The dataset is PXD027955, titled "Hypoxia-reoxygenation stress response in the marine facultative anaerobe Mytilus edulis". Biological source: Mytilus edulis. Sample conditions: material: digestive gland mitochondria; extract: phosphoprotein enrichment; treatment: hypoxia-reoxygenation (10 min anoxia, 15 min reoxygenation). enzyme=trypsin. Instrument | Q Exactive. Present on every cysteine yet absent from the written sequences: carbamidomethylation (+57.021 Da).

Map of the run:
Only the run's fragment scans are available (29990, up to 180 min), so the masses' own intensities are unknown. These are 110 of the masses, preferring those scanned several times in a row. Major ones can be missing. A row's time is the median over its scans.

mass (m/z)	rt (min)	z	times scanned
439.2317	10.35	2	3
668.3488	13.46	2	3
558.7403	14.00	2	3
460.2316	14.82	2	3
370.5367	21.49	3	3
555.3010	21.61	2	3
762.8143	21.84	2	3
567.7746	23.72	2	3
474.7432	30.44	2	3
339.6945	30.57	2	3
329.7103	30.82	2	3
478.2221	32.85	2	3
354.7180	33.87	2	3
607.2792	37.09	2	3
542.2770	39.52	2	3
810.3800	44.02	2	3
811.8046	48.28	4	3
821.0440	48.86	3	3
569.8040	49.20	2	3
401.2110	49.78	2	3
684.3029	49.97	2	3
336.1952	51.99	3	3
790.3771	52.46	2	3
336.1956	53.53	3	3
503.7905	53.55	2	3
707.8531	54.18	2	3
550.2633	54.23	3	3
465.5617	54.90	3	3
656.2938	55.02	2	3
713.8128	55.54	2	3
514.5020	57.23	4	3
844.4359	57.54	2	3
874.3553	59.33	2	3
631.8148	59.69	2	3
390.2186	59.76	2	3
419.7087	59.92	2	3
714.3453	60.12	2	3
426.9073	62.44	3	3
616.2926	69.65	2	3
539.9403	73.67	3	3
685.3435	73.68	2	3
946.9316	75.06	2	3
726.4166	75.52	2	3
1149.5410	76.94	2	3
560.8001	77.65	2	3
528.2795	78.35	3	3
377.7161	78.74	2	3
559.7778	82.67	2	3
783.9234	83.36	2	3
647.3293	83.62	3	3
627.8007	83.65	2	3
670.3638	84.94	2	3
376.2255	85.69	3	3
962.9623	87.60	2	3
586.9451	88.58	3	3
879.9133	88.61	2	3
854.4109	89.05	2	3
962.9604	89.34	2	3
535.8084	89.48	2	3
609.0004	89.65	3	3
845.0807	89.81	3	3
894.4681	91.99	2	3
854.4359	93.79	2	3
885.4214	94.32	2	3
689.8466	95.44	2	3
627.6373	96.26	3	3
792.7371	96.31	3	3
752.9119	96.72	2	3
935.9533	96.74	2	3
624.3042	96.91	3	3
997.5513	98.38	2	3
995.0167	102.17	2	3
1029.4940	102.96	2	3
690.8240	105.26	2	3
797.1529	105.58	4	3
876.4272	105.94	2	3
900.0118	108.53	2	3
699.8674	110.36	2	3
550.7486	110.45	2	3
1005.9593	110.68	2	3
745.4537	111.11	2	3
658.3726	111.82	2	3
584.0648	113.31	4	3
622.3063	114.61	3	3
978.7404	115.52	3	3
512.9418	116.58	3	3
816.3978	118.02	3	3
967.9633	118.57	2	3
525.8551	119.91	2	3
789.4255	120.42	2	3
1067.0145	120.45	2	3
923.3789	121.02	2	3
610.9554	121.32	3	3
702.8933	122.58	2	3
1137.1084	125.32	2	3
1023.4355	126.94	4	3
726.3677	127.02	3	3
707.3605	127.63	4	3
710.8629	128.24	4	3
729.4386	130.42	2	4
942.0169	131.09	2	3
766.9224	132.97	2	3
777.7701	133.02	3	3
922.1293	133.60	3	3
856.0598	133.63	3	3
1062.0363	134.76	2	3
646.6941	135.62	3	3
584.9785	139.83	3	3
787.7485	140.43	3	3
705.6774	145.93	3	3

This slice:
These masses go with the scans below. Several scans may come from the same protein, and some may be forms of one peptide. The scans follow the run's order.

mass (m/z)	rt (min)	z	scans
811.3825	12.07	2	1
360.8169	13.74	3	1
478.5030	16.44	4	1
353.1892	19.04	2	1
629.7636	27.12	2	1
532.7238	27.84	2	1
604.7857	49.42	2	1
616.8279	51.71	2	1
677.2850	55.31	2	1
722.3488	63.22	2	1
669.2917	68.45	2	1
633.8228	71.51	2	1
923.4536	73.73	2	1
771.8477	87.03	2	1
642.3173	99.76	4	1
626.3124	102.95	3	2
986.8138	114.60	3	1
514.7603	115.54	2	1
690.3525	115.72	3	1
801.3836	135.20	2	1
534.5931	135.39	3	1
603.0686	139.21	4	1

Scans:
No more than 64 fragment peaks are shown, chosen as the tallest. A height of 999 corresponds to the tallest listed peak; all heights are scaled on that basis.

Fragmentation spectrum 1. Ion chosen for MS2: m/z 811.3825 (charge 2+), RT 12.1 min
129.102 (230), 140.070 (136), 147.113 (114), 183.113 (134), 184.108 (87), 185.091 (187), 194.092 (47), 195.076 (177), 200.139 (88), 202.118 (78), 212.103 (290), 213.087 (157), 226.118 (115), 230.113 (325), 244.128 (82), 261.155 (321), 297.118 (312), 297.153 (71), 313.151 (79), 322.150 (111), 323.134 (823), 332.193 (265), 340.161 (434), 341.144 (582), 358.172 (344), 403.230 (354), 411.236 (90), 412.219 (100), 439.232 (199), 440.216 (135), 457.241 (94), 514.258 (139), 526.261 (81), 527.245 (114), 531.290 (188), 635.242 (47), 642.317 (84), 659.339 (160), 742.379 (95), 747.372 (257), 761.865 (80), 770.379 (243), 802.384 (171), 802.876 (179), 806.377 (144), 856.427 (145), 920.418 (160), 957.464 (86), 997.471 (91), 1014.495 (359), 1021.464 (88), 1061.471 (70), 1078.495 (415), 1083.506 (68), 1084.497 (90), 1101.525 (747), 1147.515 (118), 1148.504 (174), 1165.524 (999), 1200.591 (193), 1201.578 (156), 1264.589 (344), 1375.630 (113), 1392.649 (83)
Peak labels:
- y1 +K, 147.113
- y2 +N, 261.155
- y3 +A, 332.193
- y4 +A, 403.230
- y5 +Q, 531.290
- y6 +Q, 659.339
- y7 +M[Oxidation], 806.377
- y8 +N, 920.418
- y9 +T, 1021.464
- y10 +G, 1078.495
- y11 +S, 1165.524
- y12 +V, 1264.589
- y13 +Q, 1392.649
- b2 +QT, 230.113
- b3 +Q, 358.172
- b4 +V, 457.241
- y1-H2O, 129.102
- y2-NH3, 244.128
- y5-NH3, 514.258
- y6-NH3, 642.317
- y7-CH4SO, 742.379
- y8-CH4SO, 856.427
- y10-CH4SO, 1014.495
- y10-NH3, 1061.471
- y11-CH4SO, 1101.525
- y11-H2O, 1147.515
- y11-NH3, 1148.504
- y12-CH4SO, 1200.591
- y13-NH3, 1375.630
- b2-H2O, 212.103
- b2-NH3, 213.087
- b3-H2O, 340.161
- b3-NH3, 341.144
- b4-H2O, 439.232
- b4-NH3, 440.216
- b5-H2O, 526.261
- b5-NH3, 527.245
- a2, 202.118
- precursor-H2O^2+, 802.384
- precursor-NH3^2+, 802.876
Candidate peptides:
1. QTQVSGTNM[Oxidation]QQAANK, probability 0.99
From: ARHGAP44 (MEDL_34621, A0A8S3SK59)

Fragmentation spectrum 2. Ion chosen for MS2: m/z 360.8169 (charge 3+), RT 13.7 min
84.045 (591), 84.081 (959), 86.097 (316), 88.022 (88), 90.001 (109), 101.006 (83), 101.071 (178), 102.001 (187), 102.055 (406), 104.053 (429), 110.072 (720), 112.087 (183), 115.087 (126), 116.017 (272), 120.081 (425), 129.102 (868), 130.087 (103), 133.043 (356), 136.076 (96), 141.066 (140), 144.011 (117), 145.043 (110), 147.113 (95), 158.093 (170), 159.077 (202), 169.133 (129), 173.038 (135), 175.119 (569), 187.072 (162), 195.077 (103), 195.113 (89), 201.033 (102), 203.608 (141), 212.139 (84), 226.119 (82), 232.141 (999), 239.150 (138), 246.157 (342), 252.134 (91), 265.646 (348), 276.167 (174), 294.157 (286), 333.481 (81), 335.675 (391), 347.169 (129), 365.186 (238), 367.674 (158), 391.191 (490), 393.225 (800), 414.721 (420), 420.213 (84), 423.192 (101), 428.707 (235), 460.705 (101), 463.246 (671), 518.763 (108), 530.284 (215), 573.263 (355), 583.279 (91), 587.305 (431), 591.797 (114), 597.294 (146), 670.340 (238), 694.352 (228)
Peak labels:
- y1 +R, 175.119
- y2 +A, 246.157
- y3 +F, 393.225
- y4 +H, 530.284
- y4^2+, 265.646
- y5 +G, 587.305
- y5^2+, 294.157
- y6^2+ +M[Oxidation], 367.674
- y8^2+ +GE, 460.705
- y1-NH3, 158.093
- y6-CH4SO, 670.340
- y6-CH4SO^2+, 335.675
- y7-H2O^2+, 423.192
- y8-CH4SO^2+, 428.707
- a1, 133.043
- immonium E-H2O, 84.045
- immonium E, 102.055
- immonium M, 104.053
- immonium H, 110.072
- immonium R-NH3, 112.087
- immonium F, 120.081
Candidate peptides:
1. CGEM[Oxidation]GHFAR, probability 0.99
From: Uncharacterized protein (MEDL_36151, A0A8S3SPZ7)

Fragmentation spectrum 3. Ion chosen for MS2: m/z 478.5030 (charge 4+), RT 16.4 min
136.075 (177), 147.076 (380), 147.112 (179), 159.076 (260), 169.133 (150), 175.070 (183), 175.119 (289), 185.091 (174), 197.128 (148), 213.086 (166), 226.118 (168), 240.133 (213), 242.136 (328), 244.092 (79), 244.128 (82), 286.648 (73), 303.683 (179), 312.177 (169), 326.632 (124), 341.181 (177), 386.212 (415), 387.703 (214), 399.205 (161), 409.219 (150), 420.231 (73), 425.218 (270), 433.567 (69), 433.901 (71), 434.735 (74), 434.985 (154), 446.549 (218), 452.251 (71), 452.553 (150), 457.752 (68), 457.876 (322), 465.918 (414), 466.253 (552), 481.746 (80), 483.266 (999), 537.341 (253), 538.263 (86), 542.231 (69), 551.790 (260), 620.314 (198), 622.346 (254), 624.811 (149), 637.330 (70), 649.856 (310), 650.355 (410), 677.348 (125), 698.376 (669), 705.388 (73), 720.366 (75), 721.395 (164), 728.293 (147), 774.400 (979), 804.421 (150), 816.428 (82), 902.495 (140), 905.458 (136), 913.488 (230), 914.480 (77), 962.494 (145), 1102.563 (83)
Peak labels:
- y1 +R, 175.119
- y3 +PN, 386.212
- y4 +P, 483.266
- y4^2+, 242.136
- y6 +GH, 677.348
- y7 +P, 774.400
- y7^2+, 387.703
- y8 +K, 902.495
- y10 +AE, 1102.563
- y10^2+, 551.790
- y12^2+ +PV, 649.856
- y12^3+, 433.567
- y13^2+ +P, 698.376
- y13^3+, 465.918
- y16^4+ +PDK, 434.735
- b2 +SS, 175.070
- b13-NH3^2+, 637.330
- a2, 147.076
- a3, 244.128
- int. PV-CO, 169.133
- int. SP, 185.091
- int. PV, 197.128
- int. PD, 213.086
- int. PDK, 341.181
- int. KPGH, 420.231
- y12^3+ M+1, 433.901
- y16^4+ M+1, 434.985
- y13^3+ M+1, 466.253
- y12^2+ M+1, 650.355
Candidate peptides:
1. SSPDKPPVAEKPGHPPNR with an M+1 precursor, probability 0.99
From: ARHGAP44 (MEDL_34621, A0A8S3SK59)

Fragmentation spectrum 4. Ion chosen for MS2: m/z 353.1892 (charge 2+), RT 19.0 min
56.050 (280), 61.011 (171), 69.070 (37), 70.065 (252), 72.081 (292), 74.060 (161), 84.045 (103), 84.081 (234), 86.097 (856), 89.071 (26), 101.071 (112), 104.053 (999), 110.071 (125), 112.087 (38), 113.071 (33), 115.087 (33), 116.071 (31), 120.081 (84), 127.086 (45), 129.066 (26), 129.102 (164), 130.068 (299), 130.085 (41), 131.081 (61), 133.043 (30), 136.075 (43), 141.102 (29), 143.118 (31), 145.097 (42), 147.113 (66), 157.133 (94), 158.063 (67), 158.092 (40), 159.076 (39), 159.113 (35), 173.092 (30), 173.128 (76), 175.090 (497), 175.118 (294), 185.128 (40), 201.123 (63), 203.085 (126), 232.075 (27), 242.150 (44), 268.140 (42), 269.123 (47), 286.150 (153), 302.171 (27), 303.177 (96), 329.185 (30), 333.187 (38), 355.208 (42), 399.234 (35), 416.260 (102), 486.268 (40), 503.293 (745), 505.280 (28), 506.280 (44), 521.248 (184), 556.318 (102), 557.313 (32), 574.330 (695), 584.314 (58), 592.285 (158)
Peak labels:
- y1 +R, 175.118
- y3 +AS, 333.187
- y5 +GM, 521.248
- y6 +A, 592.285
- b2 +IA, 185.128
- b3 +G, 242.150
- y1-NH3, 158.092
- a2, 157.133
- immonium L/I, 86.097
- immonium M, 104.053
- immonium R-NH3, 112.087
Candidate peptides:
1. IAGMASR, probability 0.90
From: ARHGAP44 (MEDL_34621, A0A8S3SK59)

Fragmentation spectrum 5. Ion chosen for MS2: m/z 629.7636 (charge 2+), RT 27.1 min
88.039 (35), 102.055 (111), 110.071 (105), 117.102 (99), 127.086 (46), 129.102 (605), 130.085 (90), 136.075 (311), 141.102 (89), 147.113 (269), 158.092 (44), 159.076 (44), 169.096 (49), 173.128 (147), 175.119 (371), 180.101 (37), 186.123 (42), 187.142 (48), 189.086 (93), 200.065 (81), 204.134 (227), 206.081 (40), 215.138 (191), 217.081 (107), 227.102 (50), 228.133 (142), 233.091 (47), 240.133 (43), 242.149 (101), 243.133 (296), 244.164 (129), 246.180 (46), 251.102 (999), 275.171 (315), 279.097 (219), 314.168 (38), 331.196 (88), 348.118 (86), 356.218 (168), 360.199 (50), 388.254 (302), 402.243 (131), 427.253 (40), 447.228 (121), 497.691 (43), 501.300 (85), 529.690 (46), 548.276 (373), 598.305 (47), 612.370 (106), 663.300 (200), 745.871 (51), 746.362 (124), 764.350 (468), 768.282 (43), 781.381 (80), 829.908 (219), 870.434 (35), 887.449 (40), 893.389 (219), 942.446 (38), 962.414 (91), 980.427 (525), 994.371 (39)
Peak labels:
- y1 +R, 175.119
- y3 +GQ, 360.199
- y4 +S, 447.228
- y5 +T, 548.276
- y6 +D, 663.300
- y7 +T, 764.350
- y8 +E, 893.389
- y9 +S, 980.427
- b2 +DY, 279.097
- y1-NH3, 158.092
- y9-H2O, 962.414
- b3-H2O, 348.118
- a1, 88.039
- a2, 251.102
- int. TS, 189.086
- int. SE, 217.081
- immonium E, 102.055
- immonium Y, 136.075
Candidate peptides:
1. DYSETDTSGQR, probability 0.99
From: DHKTD1 (MEDL_66603, A0A8S3VN18)

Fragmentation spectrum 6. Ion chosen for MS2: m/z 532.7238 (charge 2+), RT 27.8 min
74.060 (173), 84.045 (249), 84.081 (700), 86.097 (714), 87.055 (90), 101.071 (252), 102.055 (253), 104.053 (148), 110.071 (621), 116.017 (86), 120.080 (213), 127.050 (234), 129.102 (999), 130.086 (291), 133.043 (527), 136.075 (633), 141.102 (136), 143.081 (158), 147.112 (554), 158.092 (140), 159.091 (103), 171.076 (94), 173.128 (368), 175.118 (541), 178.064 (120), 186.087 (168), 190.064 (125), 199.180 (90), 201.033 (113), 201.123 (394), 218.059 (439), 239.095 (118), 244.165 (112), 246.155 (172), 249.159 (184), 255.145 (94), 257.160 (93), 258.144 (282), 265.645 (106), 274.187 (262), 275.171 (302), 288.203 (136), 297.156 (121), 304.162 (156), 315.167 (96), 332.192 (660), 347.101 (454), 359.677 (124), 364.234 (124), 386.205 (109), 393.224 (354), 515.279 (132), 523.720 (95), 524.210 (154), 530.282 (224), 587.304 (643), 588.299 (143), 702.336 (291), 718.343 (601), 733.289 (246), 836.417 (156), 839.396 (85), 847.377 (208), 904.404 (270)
Compared with scan 2, this peptide measures about 16.00 Da lighter. Recurring here: that scan's y1, y2, y3, y4, y4^2+ and y5. Shifted by that mass, divided by the ion's charge: that scan's y6^2+ to 359.677.
Peak labels:
- y1 +R, 175.118
- y2 +A, 246.155
- y3 +F, 393.224
- y4 +H, 530.282
- y4^2+, 265.645
- y5 +G, 587.304
- y6 +M, 718.343
- y6^2+, 359.677
- y8 +GE, 904.404
- b2 +CG, 218.059
- b3 +E, 347.101
- y1-NH3, 158.092
- a1, 133.043
- a2, 190.064
- precursor-H2O^2+, 523.720
- precursor-NH3^2+, 524.210
- immonium E-H2O, 84.045
- immonium E, 102.055
- immonium M, 104.053
- immonium H, 110.071
- immonium F, 120.080
Candidate peptides:
1. CGEMGHFAR, probability 0.99
From: Uncharacterized protein (MEDL_36151, A0A8S3SPZ7)

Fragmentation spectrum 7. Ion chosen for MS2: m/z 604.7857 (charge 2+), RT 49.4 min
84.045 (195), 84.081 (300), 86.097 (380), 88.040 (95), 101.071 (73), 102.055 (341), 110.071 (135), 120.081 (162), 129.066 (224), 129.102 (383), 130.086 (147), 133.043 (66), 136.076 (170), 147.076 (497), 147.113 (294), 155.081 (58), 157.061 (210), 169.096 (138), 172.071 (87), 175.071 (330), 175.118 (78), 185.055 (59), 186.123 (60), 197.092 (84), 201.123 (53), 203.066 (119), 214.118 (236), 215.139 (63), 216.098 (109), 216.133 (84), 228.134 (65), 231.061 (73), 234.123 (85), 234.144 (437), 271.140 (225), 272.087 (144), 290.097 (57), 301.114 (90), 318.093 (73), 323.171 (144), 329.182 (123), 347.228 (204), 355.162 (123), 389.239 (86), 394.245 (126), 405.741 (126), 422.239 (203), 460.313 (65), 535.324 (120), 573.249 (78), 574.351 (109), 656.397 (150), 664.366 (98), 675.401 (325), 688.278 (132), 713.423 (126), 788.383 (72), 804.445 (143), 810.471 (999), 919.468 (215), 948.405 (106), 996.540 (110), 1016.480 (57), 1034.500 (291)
Peak labels:
- y1 +K, 147.113
- y2 +S, 234.144
- y3 +I, 347.228
- y4 +L, 460.313
- y5 +N, 574.351
- y6 +T, 675.401
- y7 +E, 804.445
- y8 +D, 919.468
- y9 +D, 1034.500
- b2 +SS, 175.071
- b3 +D, 290.097
- y1-H2O, 129.102
- y1-NH3, 130.086
- y2-H2O, 216.133
- y9-H2O, 1016.480
- b2-H2O, 157.061
- b3-H2O, 272.087
- a2, 147.076
- int. SDD, 318.093
- int. TNL, 329.182
- immonium E-H2O, 84.045
- immonium K-NH3, 84.081
- immonium L/I, 86.097
- immonium D, 88.040
- immonium E, 102.055
Candidate peptides:
1. SSDDETNLISK, probability 0.99
From: PI4KA (MEDL_48710, A0A8S3TXU0)

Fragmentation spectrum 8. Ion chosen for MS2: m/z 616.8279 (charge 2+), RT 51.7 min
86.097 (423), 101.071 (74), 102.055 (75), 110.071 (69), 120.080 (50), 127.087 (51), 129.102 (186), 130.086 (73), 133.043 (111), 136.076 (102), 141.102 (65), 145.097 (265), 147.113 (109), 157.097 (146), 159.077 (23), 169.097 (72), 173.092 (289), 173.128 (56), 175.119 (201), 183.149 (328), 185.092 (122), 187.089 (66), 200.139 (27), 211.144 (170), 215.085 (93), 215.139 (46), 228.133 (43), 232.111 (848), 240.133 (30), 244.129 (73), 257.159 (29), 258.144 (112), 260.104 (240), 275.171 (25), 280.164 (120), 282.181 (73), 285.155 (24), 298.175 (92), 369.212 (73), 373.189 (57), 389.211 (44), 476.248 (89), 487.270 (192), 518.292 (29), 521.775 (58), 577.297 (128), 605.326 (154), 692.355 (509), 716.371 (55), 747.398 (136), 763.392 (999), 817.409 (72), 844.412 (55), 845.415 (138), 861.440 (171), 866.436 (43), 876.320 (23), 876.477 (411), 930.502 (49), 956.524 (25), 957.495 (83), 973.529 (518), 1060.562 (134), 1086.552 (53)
Peak labels:
- y1 +R, 175.119
- y4 +TLE, 518.292
- y5 +S, 605.326
- y6 +S, 692.355
- y7 +A, 763.392
- y8 +L, 876.477
- y9 +P, 973.529
- y9^2+, 487.270
- y10 +S, 1060.562
- b2 +TA, 173.092
- y10-H2O^2+, 521.775
- a2, 145.097
- int. SP-CO, 157.097
- int. AS, 159.077
- int. PL-CO, 183.149
- int. SP, 185.092
- int. PL, 211.144
- int. TL, 215.139
- int. SPL-H2O, 280.164
- int. PLA, 282.181
- int. SPL, 298.175
- int. ASPL, 369.212
- immonium L/I, 86.097
- immonium E, 102.055
Candidate peptides:
1. TASPLASSTLER, probability 0.99
From: PI4KA (MEDL_48710, A0A8S3TXU0)
Likely also present: CVLNGLTSNQK (2+), giving y1 147.113, b2 260.104, y2 275.171, b3 373.189, y3 389.211, y4 476.248, y5 577.297, y7 747.398, b8 845.415, y8 861.440

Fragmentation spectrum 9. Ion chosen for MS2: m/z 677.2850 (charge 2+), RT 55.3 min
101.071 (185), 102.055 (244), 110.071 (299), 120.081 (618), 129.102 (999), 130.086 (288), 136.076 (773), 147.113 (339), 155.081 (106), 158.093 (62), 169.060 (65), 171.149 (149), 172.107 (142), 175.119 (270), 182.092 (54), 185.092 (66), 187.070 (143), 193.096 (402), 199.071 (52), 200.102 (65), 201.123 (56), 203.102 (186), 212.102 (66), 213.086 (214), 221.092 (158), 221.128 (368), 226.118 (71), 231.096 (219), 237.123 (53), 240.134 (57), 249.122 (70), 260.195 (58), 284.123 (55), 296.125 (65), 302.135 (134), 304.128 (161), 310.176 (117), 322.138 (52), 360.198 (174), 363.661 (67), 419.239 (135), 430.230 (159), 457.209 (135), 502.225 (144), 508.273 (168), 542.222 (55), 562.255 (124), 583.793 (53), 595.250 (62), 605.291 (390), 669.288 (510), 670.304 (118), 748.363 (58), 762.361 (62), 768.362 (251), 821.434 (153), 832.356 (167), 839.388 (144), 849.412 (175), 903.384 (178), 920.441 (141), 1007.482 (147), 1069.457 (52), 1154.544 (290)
Peak labels:
- y1 +K, 147.113
- y2 +Y, 310.176
- y3 +M[Oxidation], 457.209
- y5 +PD, 669.288
- y6 +Y, 832.356
- y7 +A, 903.384
- b2 +GY, 221.092
- b3 +T, 322.138
- y1-H2O, 129.102
- y1-NH3, 130.086
- y5-CH4SO, 605.291
- y7-CH4SO, 839.388
- b3-H2O, 304.128
- a2, 193.096
- int. TEA-H2O, 284.123
- int. TEA, 302.135
- immonium E, 102.055
- immonium Y, 136.076
Candidate peptides:
1. GYTEAYPDM[Oxidation]YK, probability 0.99
From: CPD (MEDL_19224, A0A8S3RAL8)

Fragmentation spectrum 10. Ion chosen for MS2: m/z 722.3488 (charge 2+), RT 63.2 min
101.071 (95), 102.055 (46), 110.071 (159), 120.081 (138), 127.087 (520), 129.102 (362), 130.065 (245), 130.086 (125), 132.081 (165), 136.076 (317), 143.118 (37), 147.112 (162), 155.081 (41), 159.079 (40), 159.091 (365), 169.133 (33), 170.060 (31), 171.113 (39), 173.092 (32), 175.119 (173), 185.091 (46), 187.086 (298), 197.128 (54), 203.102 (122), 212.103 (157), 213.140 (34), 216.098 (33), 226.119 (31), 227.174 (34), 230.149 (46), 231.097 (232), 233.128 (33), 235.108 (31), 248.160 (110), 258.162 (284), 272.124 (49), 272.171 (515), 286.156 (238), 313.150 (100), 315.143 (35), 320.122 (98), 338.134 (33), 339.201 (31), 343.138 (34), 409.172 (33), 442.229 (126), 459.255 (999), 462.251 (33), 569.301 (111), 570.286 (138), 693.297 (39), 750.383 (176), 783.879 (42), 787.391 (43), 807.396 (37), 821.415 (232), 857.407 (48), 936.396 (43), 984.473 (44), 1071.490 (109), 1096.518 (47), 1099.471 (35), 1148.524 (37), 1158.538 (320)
Peak labels:
- y1 +K, 147.112
- y2 +T, 248.160
- y4 +PN, 459.255
- y6 +YQ, 750.383
- y7 +A, 821.415
- y8 +Y, 984.473
- y10 +SS, 1158.538
- b2 +VW, 286.156
- y1-H2O, 129.102
- y1-NH3, 130.086
- y2-H2O, 230.149
- y4-NH3, 442.229
- y5-H2O, 569.301
- y5-NH3, 570.286
- a2, 258.162
- int. PN, 212.103
- int. NT, 216.098
- int. QP, 226.119
- int. YA, 235.108
- int. PNT, 313.150
- int. SSY-H2O, 320.122
- int. SSY, 338.134
- int. SSYA, 409.172
- immonium Q, 101.071
- immonium Y, 136.076
- immonium W, 159.091
Candidate peptides:
1. VWSSYAYQPNTK, probability 0.75
2. something else, probability 0.25

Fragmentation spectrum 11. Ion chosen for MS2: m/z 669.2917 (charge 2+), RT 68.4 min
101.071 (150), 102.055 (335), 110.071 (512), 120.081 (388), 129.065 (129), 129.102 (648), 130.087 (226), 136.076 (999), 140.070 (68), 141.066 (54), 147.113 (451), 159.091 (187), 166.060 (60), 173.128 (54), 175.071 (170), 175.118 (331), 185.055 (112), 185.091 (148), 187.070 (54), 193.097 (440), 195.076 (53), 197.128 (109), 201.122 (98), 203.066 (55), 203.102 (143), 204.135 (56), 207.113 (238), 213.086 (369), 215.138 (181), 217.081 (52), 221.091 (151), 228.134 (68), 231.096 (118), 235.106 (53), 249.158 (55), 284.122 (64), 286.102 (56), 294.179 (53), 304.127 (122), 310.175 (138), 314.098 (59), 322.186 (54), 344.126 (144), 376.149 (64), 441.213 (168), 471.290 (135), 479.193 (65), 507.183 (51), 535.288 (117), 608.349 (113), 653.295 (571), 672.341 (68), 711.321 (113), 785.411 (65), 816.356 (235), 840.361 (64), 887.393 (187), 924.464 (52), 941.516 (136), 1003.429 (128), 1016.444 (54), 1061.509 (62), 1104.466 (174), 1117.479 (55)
Compared with scan 9, the neutral mass is about 15.99 Da lighter. Shared peaks include that scan's b2, y1 and y2. Moved by the same mass: that scan's y3 to 441.213, y5 to 653.295, y6 to 816.356, y7 to 887.393.
Peak labels:
- y1 +K, 147.113
- y2 +Y, 310.175
- y3 +M, 441.213
- y5 +PD, 653.295
- y6 +Y, 816.356
- y7 +A, 887.393
- y8 +E, 1016.444
- y9 +T, 1117.479
- b2 +GY, 221.091
- y1-H2O, 129.102
- y1-NH3, 130.087
- b3-H2O, 304.127
- a2, 193.097
- int. PDM, 344.126
- int. YPD, 376.149
- immonium E, 102.055
- immonium Y, 136.076
Candidate peptides:
1. GYTEAYPDMYK, probability 0.99
From: CPD (MEDL_19224, A0A8S3RAL8)

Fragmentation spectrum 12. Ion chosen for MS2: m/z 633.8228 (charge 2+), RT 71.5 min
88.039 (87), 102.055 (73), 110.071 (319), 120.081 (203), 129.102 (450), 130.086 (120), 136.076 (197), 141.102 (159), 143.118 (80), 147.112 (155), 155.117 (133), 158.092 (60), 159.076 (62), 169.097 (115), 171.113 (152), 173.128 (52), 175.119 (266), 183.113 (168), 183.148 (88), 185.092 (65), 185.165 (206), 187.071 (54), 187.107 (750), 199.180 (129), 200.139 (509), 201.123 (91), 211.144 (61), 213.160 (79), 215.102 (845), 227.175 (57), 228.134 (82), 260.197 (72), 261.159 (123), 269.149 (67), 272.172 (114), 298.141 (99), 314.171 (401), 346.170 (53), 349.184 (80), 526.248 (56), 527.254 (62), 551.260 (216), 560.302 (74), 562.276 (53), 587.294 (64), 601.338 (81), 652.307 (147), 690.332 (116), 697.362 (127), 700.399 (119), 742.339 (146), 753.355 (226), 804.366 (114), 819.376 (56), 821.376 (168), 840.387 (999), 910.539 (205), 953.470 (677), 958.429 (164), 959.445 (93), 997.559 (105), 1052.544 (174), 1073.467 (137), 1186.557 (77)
Peak labels:
- y1 +R, 175.119
- y5, 551.260
- y6 +T, 652.307
- y7 +T, 753.355
- y8 +S, 840.387
- y9 +I, 953.470
- y10 +V, 1052.544
- b2 +DV, 215.102
- b3 +V, 314.171
- y1-NH3, 158.092
- y3-NH3, 346.170
- a1, 88.039
- a2, 187.107
- int. TG, 159.076
- int. IS-CO, 173.128
- int. IS-H2O, 183.113
- int. VI-CO, 185.165
- int. IS, 201.123
- int. VI, 213.160
Candidate peptides:
1. DVVISTTGMTSR, probability 0.99
From: 2-hydroxyacyl-CoA lyase 2 (MEDL_24594, A0A8S3RW58)

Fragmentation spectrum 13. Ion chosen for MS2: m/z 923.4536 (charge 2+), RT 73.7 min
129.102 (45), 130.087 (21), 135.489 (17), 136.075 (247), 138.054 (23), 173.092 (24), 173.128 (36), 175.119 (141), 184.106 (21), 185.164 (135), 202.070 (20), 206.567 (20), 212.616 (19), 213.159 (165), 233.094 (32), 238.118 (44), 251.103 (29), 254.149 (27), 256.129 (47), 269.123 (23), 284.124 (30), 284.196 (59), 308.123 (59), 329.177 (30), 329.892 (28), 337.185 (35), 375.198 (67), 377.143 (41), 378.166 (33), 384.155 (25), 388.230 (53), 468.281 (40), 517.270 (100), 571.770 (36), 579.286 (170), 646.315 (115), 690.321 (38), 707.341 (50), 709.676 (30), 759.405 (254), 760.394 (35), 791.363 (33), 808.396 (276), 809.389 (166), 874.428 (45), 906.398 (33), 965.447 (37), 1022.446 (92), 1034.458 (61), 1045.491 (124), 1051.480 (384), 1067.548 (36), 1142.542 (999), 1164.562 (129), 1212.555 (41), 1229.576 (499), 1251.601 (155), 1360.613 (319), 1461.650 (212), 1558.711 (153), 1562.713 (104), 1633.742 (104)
Peak labels:
- y1 +R, 175.119
- y3 +NV, 388.230
- y4 +E, 517.270
- y5 +E, 646.315
- y6 +I, 759.405
- y7 +D, 874.428
- y9 +GN, 1045.491
- y10 +P, 1142.542
- y10^2+, 571.770
- y11 +S, 1229.576
- y12 +M, 1360.613
- y13 +T, 1461.650
- y14 +T, 1562.713
- y15 +A, 1633.742
- b2 +IV, 213.159
- b3 +A, 284.196
- y11-NH3, 1212.555
- b5-H2O, 468.281
- a2, 185.164
- int. AT, 173.092
- int. TM, 233.094
- int. PGN, 269.123
Candidate peptides:
1. IVATTMSPGNDIEENVR, probability 0.99
From: Rab5 (MEDL_33987, A0A8S3SR47)

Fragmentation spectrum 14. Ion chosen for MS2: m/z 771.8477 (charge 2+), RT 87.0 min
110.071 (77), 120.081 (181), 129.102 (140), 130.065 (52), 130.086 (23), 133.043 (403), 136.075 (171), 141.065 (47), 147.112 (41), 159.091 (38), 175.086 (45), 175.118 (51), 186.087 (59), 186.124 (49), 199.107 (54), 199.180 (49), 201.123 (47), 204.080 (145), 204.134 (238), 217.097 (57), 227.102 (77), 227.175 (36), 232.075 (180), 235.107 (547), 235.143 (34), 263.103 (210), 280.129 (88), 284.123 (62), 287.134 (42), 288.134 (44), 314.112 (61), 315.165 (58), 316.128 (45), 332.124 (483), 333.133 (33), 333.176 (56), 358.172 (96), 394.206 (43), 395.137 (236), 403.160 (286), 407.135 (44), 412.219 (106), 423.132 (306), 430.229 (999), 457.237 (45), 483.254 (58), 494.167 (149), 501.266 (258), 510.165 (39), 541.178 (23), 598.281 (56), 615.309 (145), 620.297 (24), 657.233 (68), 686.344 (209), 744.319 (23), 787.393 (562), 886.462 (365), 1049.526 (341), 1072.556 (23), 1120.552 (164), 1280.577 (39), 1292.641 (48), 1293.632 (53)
Peak labels:
- y1 +K, 147.112
- y2 +G, 204.134
- y3 +E, 333.176
- y4 +P, 430.229
- y5 +A, 501.266
- y6 +N, 615.309
- y7 +A, 686.344
- y8 +T, 787.393
- y9 +V, 886.462
- y10 +Y, 1049.526
- y11 +A, 1120.552
- b2 +DF, 263.103
- b3 +C, 423.132
- b4 +A, 494.167
- b5 +Y, 657.233
- y1-H2O, 129.102
- y1-NH3, 130.086
- y2-H2O, 186.124
- y3-H2O, 315.165
- y4-H2O, 412.219
- y5-H2O, 483.254
- y6-NH3, 598.281
- a2, 235.107
- a3, 395.137
- int. AN, 186.087
- int. PE-CO, 199.107
- int. VT, 201.123
- int. CA-CO, 204.080
- int. PE, 227.102
- int. CA, 232.075
- int. PEG, 284.123
- int. TAN, 287.134
- int. TANA, 358.172
- immonium F, 120.081
- immonium C(cam), 133.043
- immonium Y, 136.075
Candidate peptides:
1. DFCAYVTANAPEGK, probability 0.99
From: 2-hydroxyacyl-CoA lyase 2 (MEDL_24594, A0A8S3RW58)

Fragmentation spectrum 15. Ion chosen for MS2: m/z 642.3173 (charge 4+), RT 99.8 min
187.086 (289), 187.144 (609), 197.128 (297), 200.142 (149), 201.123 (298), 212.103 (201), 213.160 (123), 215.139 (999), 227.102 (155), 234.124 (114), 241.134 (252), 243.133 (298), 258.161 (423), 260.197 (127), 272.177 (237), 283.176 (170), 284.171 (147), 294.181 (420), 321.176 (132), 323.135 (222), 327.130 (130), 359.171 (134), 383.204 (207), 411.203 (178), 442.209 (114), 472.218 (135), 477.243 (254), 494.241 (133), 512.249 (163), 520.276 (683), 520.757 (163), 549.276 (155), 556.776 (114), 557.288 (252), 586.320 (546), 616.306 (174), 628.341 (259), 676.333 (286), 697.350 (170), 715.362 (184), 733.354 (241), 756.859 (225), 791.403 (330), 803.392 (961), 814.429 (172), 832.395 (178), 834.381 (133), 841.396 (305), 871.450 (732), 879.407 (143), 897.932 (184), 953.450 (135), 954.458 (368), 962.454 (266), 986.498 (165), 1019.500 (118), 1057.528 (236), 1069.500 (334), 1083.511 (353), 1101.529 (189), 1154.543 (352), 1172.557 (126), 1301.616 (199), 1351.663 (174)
Peak labels:
- y2 +FK, 294.181
- y4 +PE, 520.276
- y7 +PGE, 803.392
- y9 +HE, 1069.500
- y12 +PGK, 1351.663
- y12^2+, 676.333
- y13^2+ +N, 733.354
- y15^2+ +TD, 841.396
- y16^2+ +I, 897.932
- y17^2+ +E, 962.454
- b2 +EL, 243.133
- b9, 1101.529
- y15-H2O^2+, 832.395
- y17-H2O^2+, 953.450
- b3-H2O, 411.203
- b4-H2O, 512.249
- a2, 215.139
- int. PGK, 283.176
- int. DNP, 327.130
- int. PGKHE, 549.276
Candidate peptides:
1. ELWTIEITDNPGKHEPGEPEFK, probability 0.99
From: CPD (MEDL_19224, A0A8S3RAL8)

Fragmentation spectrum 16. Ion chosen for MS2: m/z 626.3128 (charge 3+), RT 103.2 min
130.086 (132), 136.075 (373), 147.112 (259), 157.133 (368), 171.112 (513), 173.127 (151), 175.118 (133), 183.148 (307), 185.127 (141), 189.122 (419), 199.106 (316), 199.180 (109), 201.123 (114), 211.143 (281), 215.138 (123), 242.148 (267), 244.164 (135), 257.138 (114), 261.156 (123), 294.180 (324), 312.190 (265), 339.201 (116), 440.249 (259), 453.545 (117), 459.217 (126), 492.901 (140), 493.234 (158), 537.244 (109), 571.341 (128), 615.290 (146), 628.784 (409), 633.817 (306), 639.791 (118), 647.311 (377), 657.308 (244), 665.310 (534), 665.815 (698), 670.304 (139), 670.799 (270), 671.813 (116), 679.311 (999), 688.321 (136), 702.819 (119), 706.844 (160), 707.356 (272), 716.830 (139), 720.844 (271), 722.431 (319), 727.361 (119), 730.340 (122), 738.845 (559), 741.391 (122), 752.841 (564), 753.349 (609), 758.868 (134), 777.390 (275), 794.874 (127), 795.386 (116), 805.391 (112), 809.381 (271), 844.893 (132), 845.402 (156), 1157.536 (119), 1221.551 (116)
Peak labels:
- y2 +IG, 189.122
- b2 +TP, 199.106
- b3 +L, 312.190
- b4 +Q, 440.249
- b11^2+, 679.311
- b12^2+ +F, 752.841
- b13^2+ +L, 809.381
- b14^2+ +A, 844.893
- y3-H2O, 242.148
- b3-H2O, 294.180
- b11-H2O^2+, 670.304
- b11-NH3^2+, 670.799
- a2, 171.112
- int. PLQ, 339.201
- b12^2+ M+1, 753.349
- b14^2+ M+1, 845.402
Candidate peptides:
1. TPLQNKEDFM[Oxidation]HFLAIG, probability 0.90
From: 2-hydroxyacyl-CoA lyase 2 (MEDL_24594, A0A8S3RW58)

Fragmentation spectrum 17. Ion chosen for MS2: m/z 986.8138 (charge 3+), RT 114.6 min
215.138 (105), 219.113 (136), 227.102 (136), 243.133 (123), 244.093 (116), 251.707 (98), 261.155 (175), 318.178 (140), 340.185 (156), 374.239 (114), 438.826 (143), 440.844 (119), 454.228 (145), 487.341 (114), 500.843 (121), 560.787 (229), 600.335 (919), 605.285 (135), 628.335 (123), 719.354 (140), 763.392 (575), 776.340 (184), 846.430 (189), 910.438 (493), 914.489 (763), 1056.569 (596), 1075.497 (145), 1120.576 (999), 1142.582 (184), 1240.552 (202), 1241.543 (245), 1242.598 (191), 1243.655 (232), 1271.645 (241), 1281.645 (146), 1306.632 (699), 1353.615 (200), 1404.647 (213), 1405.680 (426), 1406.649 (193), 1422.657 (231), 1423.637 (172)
Peak labels:
- y2 +NK, 261.155
- y3 +I, 374.239
- y5 +PE, 600.335
- y6 +Y, 763.392
- y7 +M[Oxidation], 910.438
- y9 +PI, 1120.576
- y9^2+, 560.787
- y11 +GE, 1306.632
- y12 +V, 1405.680
- b2 +FA, 219.113
- b11, 1240.552
- b12 +L, 1353.615
- b25^2+, 1406.649
- y9-CH4SO, 1056.569
- b13-H2O, 1422.657
- b13-NH3, 1423.637
- b16-H2O^2+, 846.430
- int. LE-CO, 215.138
- int. EP, 227.102
- int. LE, 243.133
- int. LEP, 340.185
- int. PEIN, 454.228
Candidate peptides:
1. FAEGLEPQHCALSLVGEPIM[Oxidation]YPEINK, probability 0.90
From: S-adenosyl-L-methionine-dependent tRNA 4-demethylwyosine synthase TYW1 (MEDL_14541, A0A8S3QYB8)

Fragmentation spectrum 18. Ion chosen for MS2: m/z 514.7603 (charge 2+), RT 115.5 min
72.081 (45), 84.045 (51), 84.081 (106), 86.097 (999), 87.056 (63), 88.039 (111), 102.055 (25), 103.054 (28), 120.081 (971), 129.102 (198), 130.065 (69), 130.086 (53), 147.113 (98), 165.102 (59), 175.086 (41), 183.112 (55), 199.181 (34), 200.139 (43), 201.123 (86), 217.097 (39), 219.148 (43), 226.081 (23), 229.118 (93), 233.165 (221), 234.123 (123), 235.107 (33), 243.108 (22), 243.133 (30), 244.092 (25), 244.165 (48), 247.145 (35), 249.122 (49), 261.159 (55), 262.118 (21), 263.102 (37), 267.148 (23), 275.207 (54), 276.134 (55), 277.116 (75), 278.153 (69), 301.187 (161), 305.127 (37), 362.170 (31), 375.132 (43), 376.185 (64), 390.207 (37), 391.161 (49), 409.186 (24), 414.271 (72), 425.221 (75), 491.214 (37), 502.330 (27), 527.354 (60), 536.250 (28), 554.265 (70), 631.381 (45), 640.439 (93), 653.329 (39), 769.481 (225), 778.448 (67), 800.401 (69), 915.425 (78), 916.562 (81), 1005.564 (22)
Peak labels:
- y1 +K, 147.113
- y2 +M, 278.153
- y3 +F, 425.221
- y4 +E, 554.265
- y5 +V, 653.329
- y6 +F, 800.401
- y7 +D, 915.425
- b2 +ID, 229.118
- b3 +F, 376.185
- y1-H2O, 129.102
- y1-NH3, 130.086
- y4-H2O, 536.250
- a2, 201.123
- int. FV-CO, 219.148
- int. DF-CO, 235.107
- int. FV, 247.145
- int. EF-CO, 249.122
- int. DF, 263.102
- int. EF, 277.116
- int. DFV, 362.170
- int. DFVE, 491.214
- immonium V, 72.081
- immonium E-H2O, 84.045
- immonium K-NH3, 84.081
- immonium L/I, 86.097
- immonium D, 88.039
- immonium E, 102.055
- immonium F, 120.081
Candidate peptides:
1. IDFVEFMK, probability 0.99
From: RHBDL1_2_3 (MEDL_54629, A0A8S3U9E9)

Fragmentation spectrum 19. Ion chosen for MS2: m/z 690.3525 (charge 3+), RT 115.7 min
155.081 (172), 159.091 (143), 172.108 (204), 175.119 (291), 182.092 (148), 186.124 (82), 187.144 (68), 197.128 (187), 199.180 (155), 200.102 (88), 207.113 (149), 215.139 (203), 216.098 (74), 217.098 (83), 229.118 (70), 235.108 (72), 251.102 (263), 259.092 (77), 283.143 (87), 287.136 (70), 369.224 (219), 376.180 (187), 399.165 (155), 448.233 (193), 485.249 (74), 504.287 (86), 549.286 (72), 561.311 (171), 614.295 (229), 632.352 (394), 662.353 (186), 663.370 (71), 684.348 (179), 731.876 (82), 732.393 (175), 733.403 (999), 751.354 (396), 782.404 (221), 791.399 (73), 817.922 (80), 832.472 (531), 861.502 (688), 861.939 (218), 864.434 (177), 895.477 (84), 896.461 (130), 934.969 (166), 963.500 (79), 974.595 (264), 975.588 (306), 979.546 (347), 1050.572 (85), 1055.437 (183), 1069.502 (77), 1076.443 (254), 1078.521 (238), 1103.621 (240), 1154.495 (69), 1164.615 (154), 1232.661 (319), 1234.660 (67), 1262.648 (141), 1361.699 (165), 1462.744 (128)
Peak labels:
- y1 +R, 175.119
- y4 +AAM, 448.233
- y5 +I, 561.311
- y6 +A, 632.352
- y7 +T, 733.403
- y8 +K, 861.502
- y10 +EI, 1103.621
- y11 +E, 1232.661
- y12 +E, 1361.699
- y13 +T, 1462.744
- y13^2+, 731.876
- y14^2+ +T, 782.404
- y15^2+ +A, 817.922
- y17^2+ +FS, 934.969
- b2 +QA, 200.102
- b2-H2O, 182.092
- b10-H2O, 1076.443
- a2, 172.108
- precursor-NH3^3+, 684.348
- int. FS-CO, 207.113
- int. FS-H2O, 217.098
- int. FS, 235.108
- int. EE, 259.092
Candidate peptides:
1. QAFSATTEEEIKTAIAAMR with an M+1 precursor, probability 0.99
From: 2-hydroxyacyl-CoA lyase 2 (MEDL_24594, A0A8S3RW58)

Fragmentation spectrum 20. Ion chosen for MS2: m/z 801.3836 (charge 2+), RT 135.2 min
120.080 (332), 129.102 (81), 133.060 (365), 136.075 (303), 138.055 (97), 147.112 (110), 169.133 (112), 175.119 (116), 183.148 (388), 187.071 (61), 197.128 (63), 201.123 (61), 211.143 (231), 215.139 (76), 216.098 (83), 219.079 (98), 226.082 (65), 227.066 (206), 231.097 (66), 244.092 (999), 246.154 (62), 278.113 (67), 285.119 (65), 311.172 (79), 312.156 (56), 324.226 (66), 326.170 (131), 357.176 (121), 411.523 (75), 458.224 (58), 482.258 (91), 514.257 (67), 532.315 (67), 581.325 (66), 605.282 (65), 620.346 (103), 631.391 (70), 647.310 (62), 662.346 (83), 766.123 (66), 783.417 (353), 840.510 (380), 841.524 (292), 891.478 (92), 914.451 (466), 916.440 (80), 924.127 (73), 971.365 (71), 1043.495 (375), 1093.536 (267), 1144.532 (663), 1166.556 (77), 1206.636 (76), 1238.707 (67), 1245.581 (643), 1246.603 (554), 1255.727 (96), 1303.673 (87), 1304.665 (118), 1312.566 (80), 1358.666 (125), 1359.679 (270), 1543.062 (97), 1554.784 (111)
Peak labels:
- y1 +R, 175.119
- y2 +A, 246.154
- y5 +NFI, 620.346
- y6 +Y, 783.417
- y7 +M, 914.451
- y8 +E, 1043.495
- y9 +T, 1144.532
- y10 +T, 1245.581
- y11 +L, 1358.666
- b2 +DQ, 244.092
- b3 +L, 357.176
- b4 +T, 458.224
- b2-H2O, 226.082
- b2-NH3, 227.066
- a2, 216.098
- int. LT-H2O, 197.128
- int. LT, 215.139
- int. TE, 231.097
- int. YN, 278.113
- immonium F, 120.080
- immonium Y, 136.075
Candidate peptides:
1. DQLTTEMYNFIAR, probability 0.99
From: ARHGAP44 (MEDL_34621, A0A8S3SK59)

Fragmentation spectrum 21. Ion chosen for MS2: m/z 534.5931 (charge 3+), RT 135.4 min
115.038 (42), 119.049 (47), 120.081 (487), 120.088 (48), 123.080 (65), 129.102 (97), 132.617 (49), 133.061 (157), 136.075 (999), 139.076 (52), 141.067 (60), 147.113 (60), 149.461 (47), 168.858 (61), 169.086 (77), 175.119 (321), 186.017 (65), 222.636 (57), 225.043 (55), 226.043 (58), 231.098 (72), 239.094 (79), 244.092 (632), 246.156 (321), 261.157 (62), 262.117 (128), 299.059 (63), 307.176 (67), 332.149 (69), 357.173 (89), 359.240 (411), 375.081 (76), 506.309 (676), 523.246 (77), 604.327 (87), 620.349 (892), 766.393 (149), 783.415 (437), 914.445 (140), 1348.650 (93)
Same neutral mass as scan 20, at another charge and at about the same time. The peaks in common include that scan's b2, b3, y1, y2, y5, y6 and y7.
Peak labels:
- y1 +R, 175.119
- y2 +A, 246.156
- y3 +I, 359.240
- y4 +F, 506.309
- y5 +N, 620.349
- y6 +Y, 783.415
- y7 +M, 914.445
- b2 +DQ, 244.092
- b3 +L, 357.173
- y6-NH3, 766.393
- int. TE, 231.098
- int. NF, 262.117
- immonium F, 120.081
- immonium Y, 136.075
Candidate peptides:
1. DQLTTEMYNFIAR, probability 0.99
From: ARHGAP44 (MEDL_34621, A0A8S3SK59)

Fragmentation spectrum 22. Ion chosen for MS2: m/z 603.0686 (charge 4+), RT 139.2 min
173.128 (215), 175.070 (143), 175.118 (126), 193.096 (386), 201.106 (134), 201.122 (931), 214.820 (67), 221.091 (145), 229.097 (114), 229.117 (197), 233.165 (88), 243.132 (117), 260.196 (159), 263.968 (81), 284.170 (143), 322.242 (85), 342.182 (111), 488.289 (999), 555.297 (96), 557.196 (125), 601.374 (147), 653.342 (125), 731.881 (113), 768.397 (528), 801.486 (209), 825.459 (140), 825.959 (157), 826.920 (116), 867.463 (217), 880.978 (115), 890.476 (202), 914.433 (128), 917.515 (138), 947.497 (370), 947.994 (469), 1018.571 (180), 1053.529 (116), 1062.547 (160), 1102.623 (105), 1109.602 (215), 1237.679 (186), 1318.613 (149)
Peak labels:
- y2 +HK, 284.170
- y6, 768.397
- y7 +V, 867.463
- y9^2+ +EI, 555.297
- y10 +K, 1237.679
- y14^2+, 825.459
- y16^2+ +DE, 947.497
- b2 +SS, 175.070
- y15-H2O^2+, 880.978
- y14^2+ M+1, 825.959
- y16^2+ M+1, 947.994
Candidate peptides:
1. SSIDIDELEAVKEIVEQNIHK, probability 0.90
From: SNX13 (MEDL_37, A0A8S3PLQ8)

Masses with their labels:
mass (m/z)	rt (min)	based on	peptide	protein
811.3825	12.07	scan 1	QTQVSGTNM[Oxidation]QQAANK	ARHGAP44 (A0A8S3SK59)
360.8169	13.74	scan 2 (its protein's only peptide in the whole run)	CGEM[Oxidation]GHFAR	Uncharacterized protein (A0A8S3SPZ7) (rests on one peptide)
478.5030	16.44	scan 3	SSPDKPPVAEKPGHPPNR with an M+1 precursor	ARHGAP44 (A0A8S3SK59)
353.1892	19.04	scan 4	IAGMASR	ARHGAP44 (A0A8S3SK59)
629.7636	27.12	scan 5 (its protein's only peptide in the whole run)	DYSETDTSGQR	DHKTD1 (A0A8S3VN18) (rests on one peptide)
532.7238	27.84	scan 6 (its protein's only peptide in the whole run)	CGEMGHFAR	Uncharacterized protein (A0A8S3SPZ7) (rests on one peptide)
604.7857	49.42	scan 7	SSDDETNLISK	PI4KA (A0A8S3TXU0)
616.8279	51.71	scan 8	TASPLASSTLER	PI4KA (A0A8S3TXU0)
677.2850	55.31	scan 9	GYTEAYPDM[Oxidation]YK	CPD (A0A8S3RAL8)
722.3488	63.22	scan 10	VWSSYAYQPNTK (uncertain)	-
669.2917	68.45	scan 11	GYTEAYPDMYK	CPD (A0A8S3RAL8)
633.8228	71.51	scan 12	DVVISTTGMTSR	2-hydroxyacyl-CoA lyase 2 (A0A8S3RW58)
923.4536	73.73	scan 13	IVATTMSPGNDIEENVR	Rab5 (A0A8S3SR47)
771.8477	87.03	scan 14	DFCAYVTANAPEGK	2-hydroxyacyl-CoA lyase 2 (A0A8S3RW58)
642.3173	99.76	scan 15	ELWTIEITDNPGKHEPGEPEFK	CPD (A0A8S3RAL8)
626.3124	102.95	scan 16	TPLQNKEDFM[Oxidation]HFLAIG	2-hydroxyacyl-CoA lyase 2 (A0A8S3RW58)
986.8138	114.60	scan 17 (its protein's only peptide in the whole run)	FAEGLEPQHCALSLVGEPIM[Oxidation]YPEINK	S-adenosyl-L-methionine-dependent tRNA 4-demethylwyosine synthase TYW1 (A0A8S3QYB8) (rests on one peptide)
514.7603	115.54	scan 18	IDFVEFMK	RHBDL1_2_3 (A0A8S3U9E9)
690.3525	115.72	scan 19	QAFSATTEEEIKTAIAAMR with an M+1 precursor	2-hydroxyacyl-CoA lyase 2 (A0A8S3RW58)
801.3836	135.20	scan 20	DQLTTEMYNFIAR	ARHGAP44 (A0A8S3SK59)
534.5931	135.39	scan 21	DQLTTEMYNFIAR	ARHGAP44 (A0A8S3SK59)
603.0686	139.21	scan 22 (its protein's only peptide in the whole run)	SSIDIDELEAVKEIVEQNIHK	SNX13 (A0A8S3PLQ8) (rests on one peptide)

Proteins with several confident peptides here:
- Scans 1, 3, 4, 20 and 21: 4 peptides of ARHGAP44 (MEDL_34621, A0A8S3SK59). These scans cover residues 167-181, 201-213, 299-305 and 803-820 of its 881 residues.
- Scans 7 and 8: 2 peptides of PI4KA (MEDL_48710, A0A8S3TXU0). These scans cover residues 174-184 and 1300-1311 of its 1492 residues.
- Scans 9, 11 and 15: 2 peptides of CPD (MEDL_19224, A0A8S3RAL8). These scans cover residues 356-377 and 863-873 of its 1791 residues.
- Scans 12, 14, 16 and 19: 4 peptides of 2-hydroxyacyl-CoA lyase 2 (MEDL_24594, A0A8S3RW58). These scans cover residues 110-123, 282-293, 401-419 and 445-460 of its 460 residues.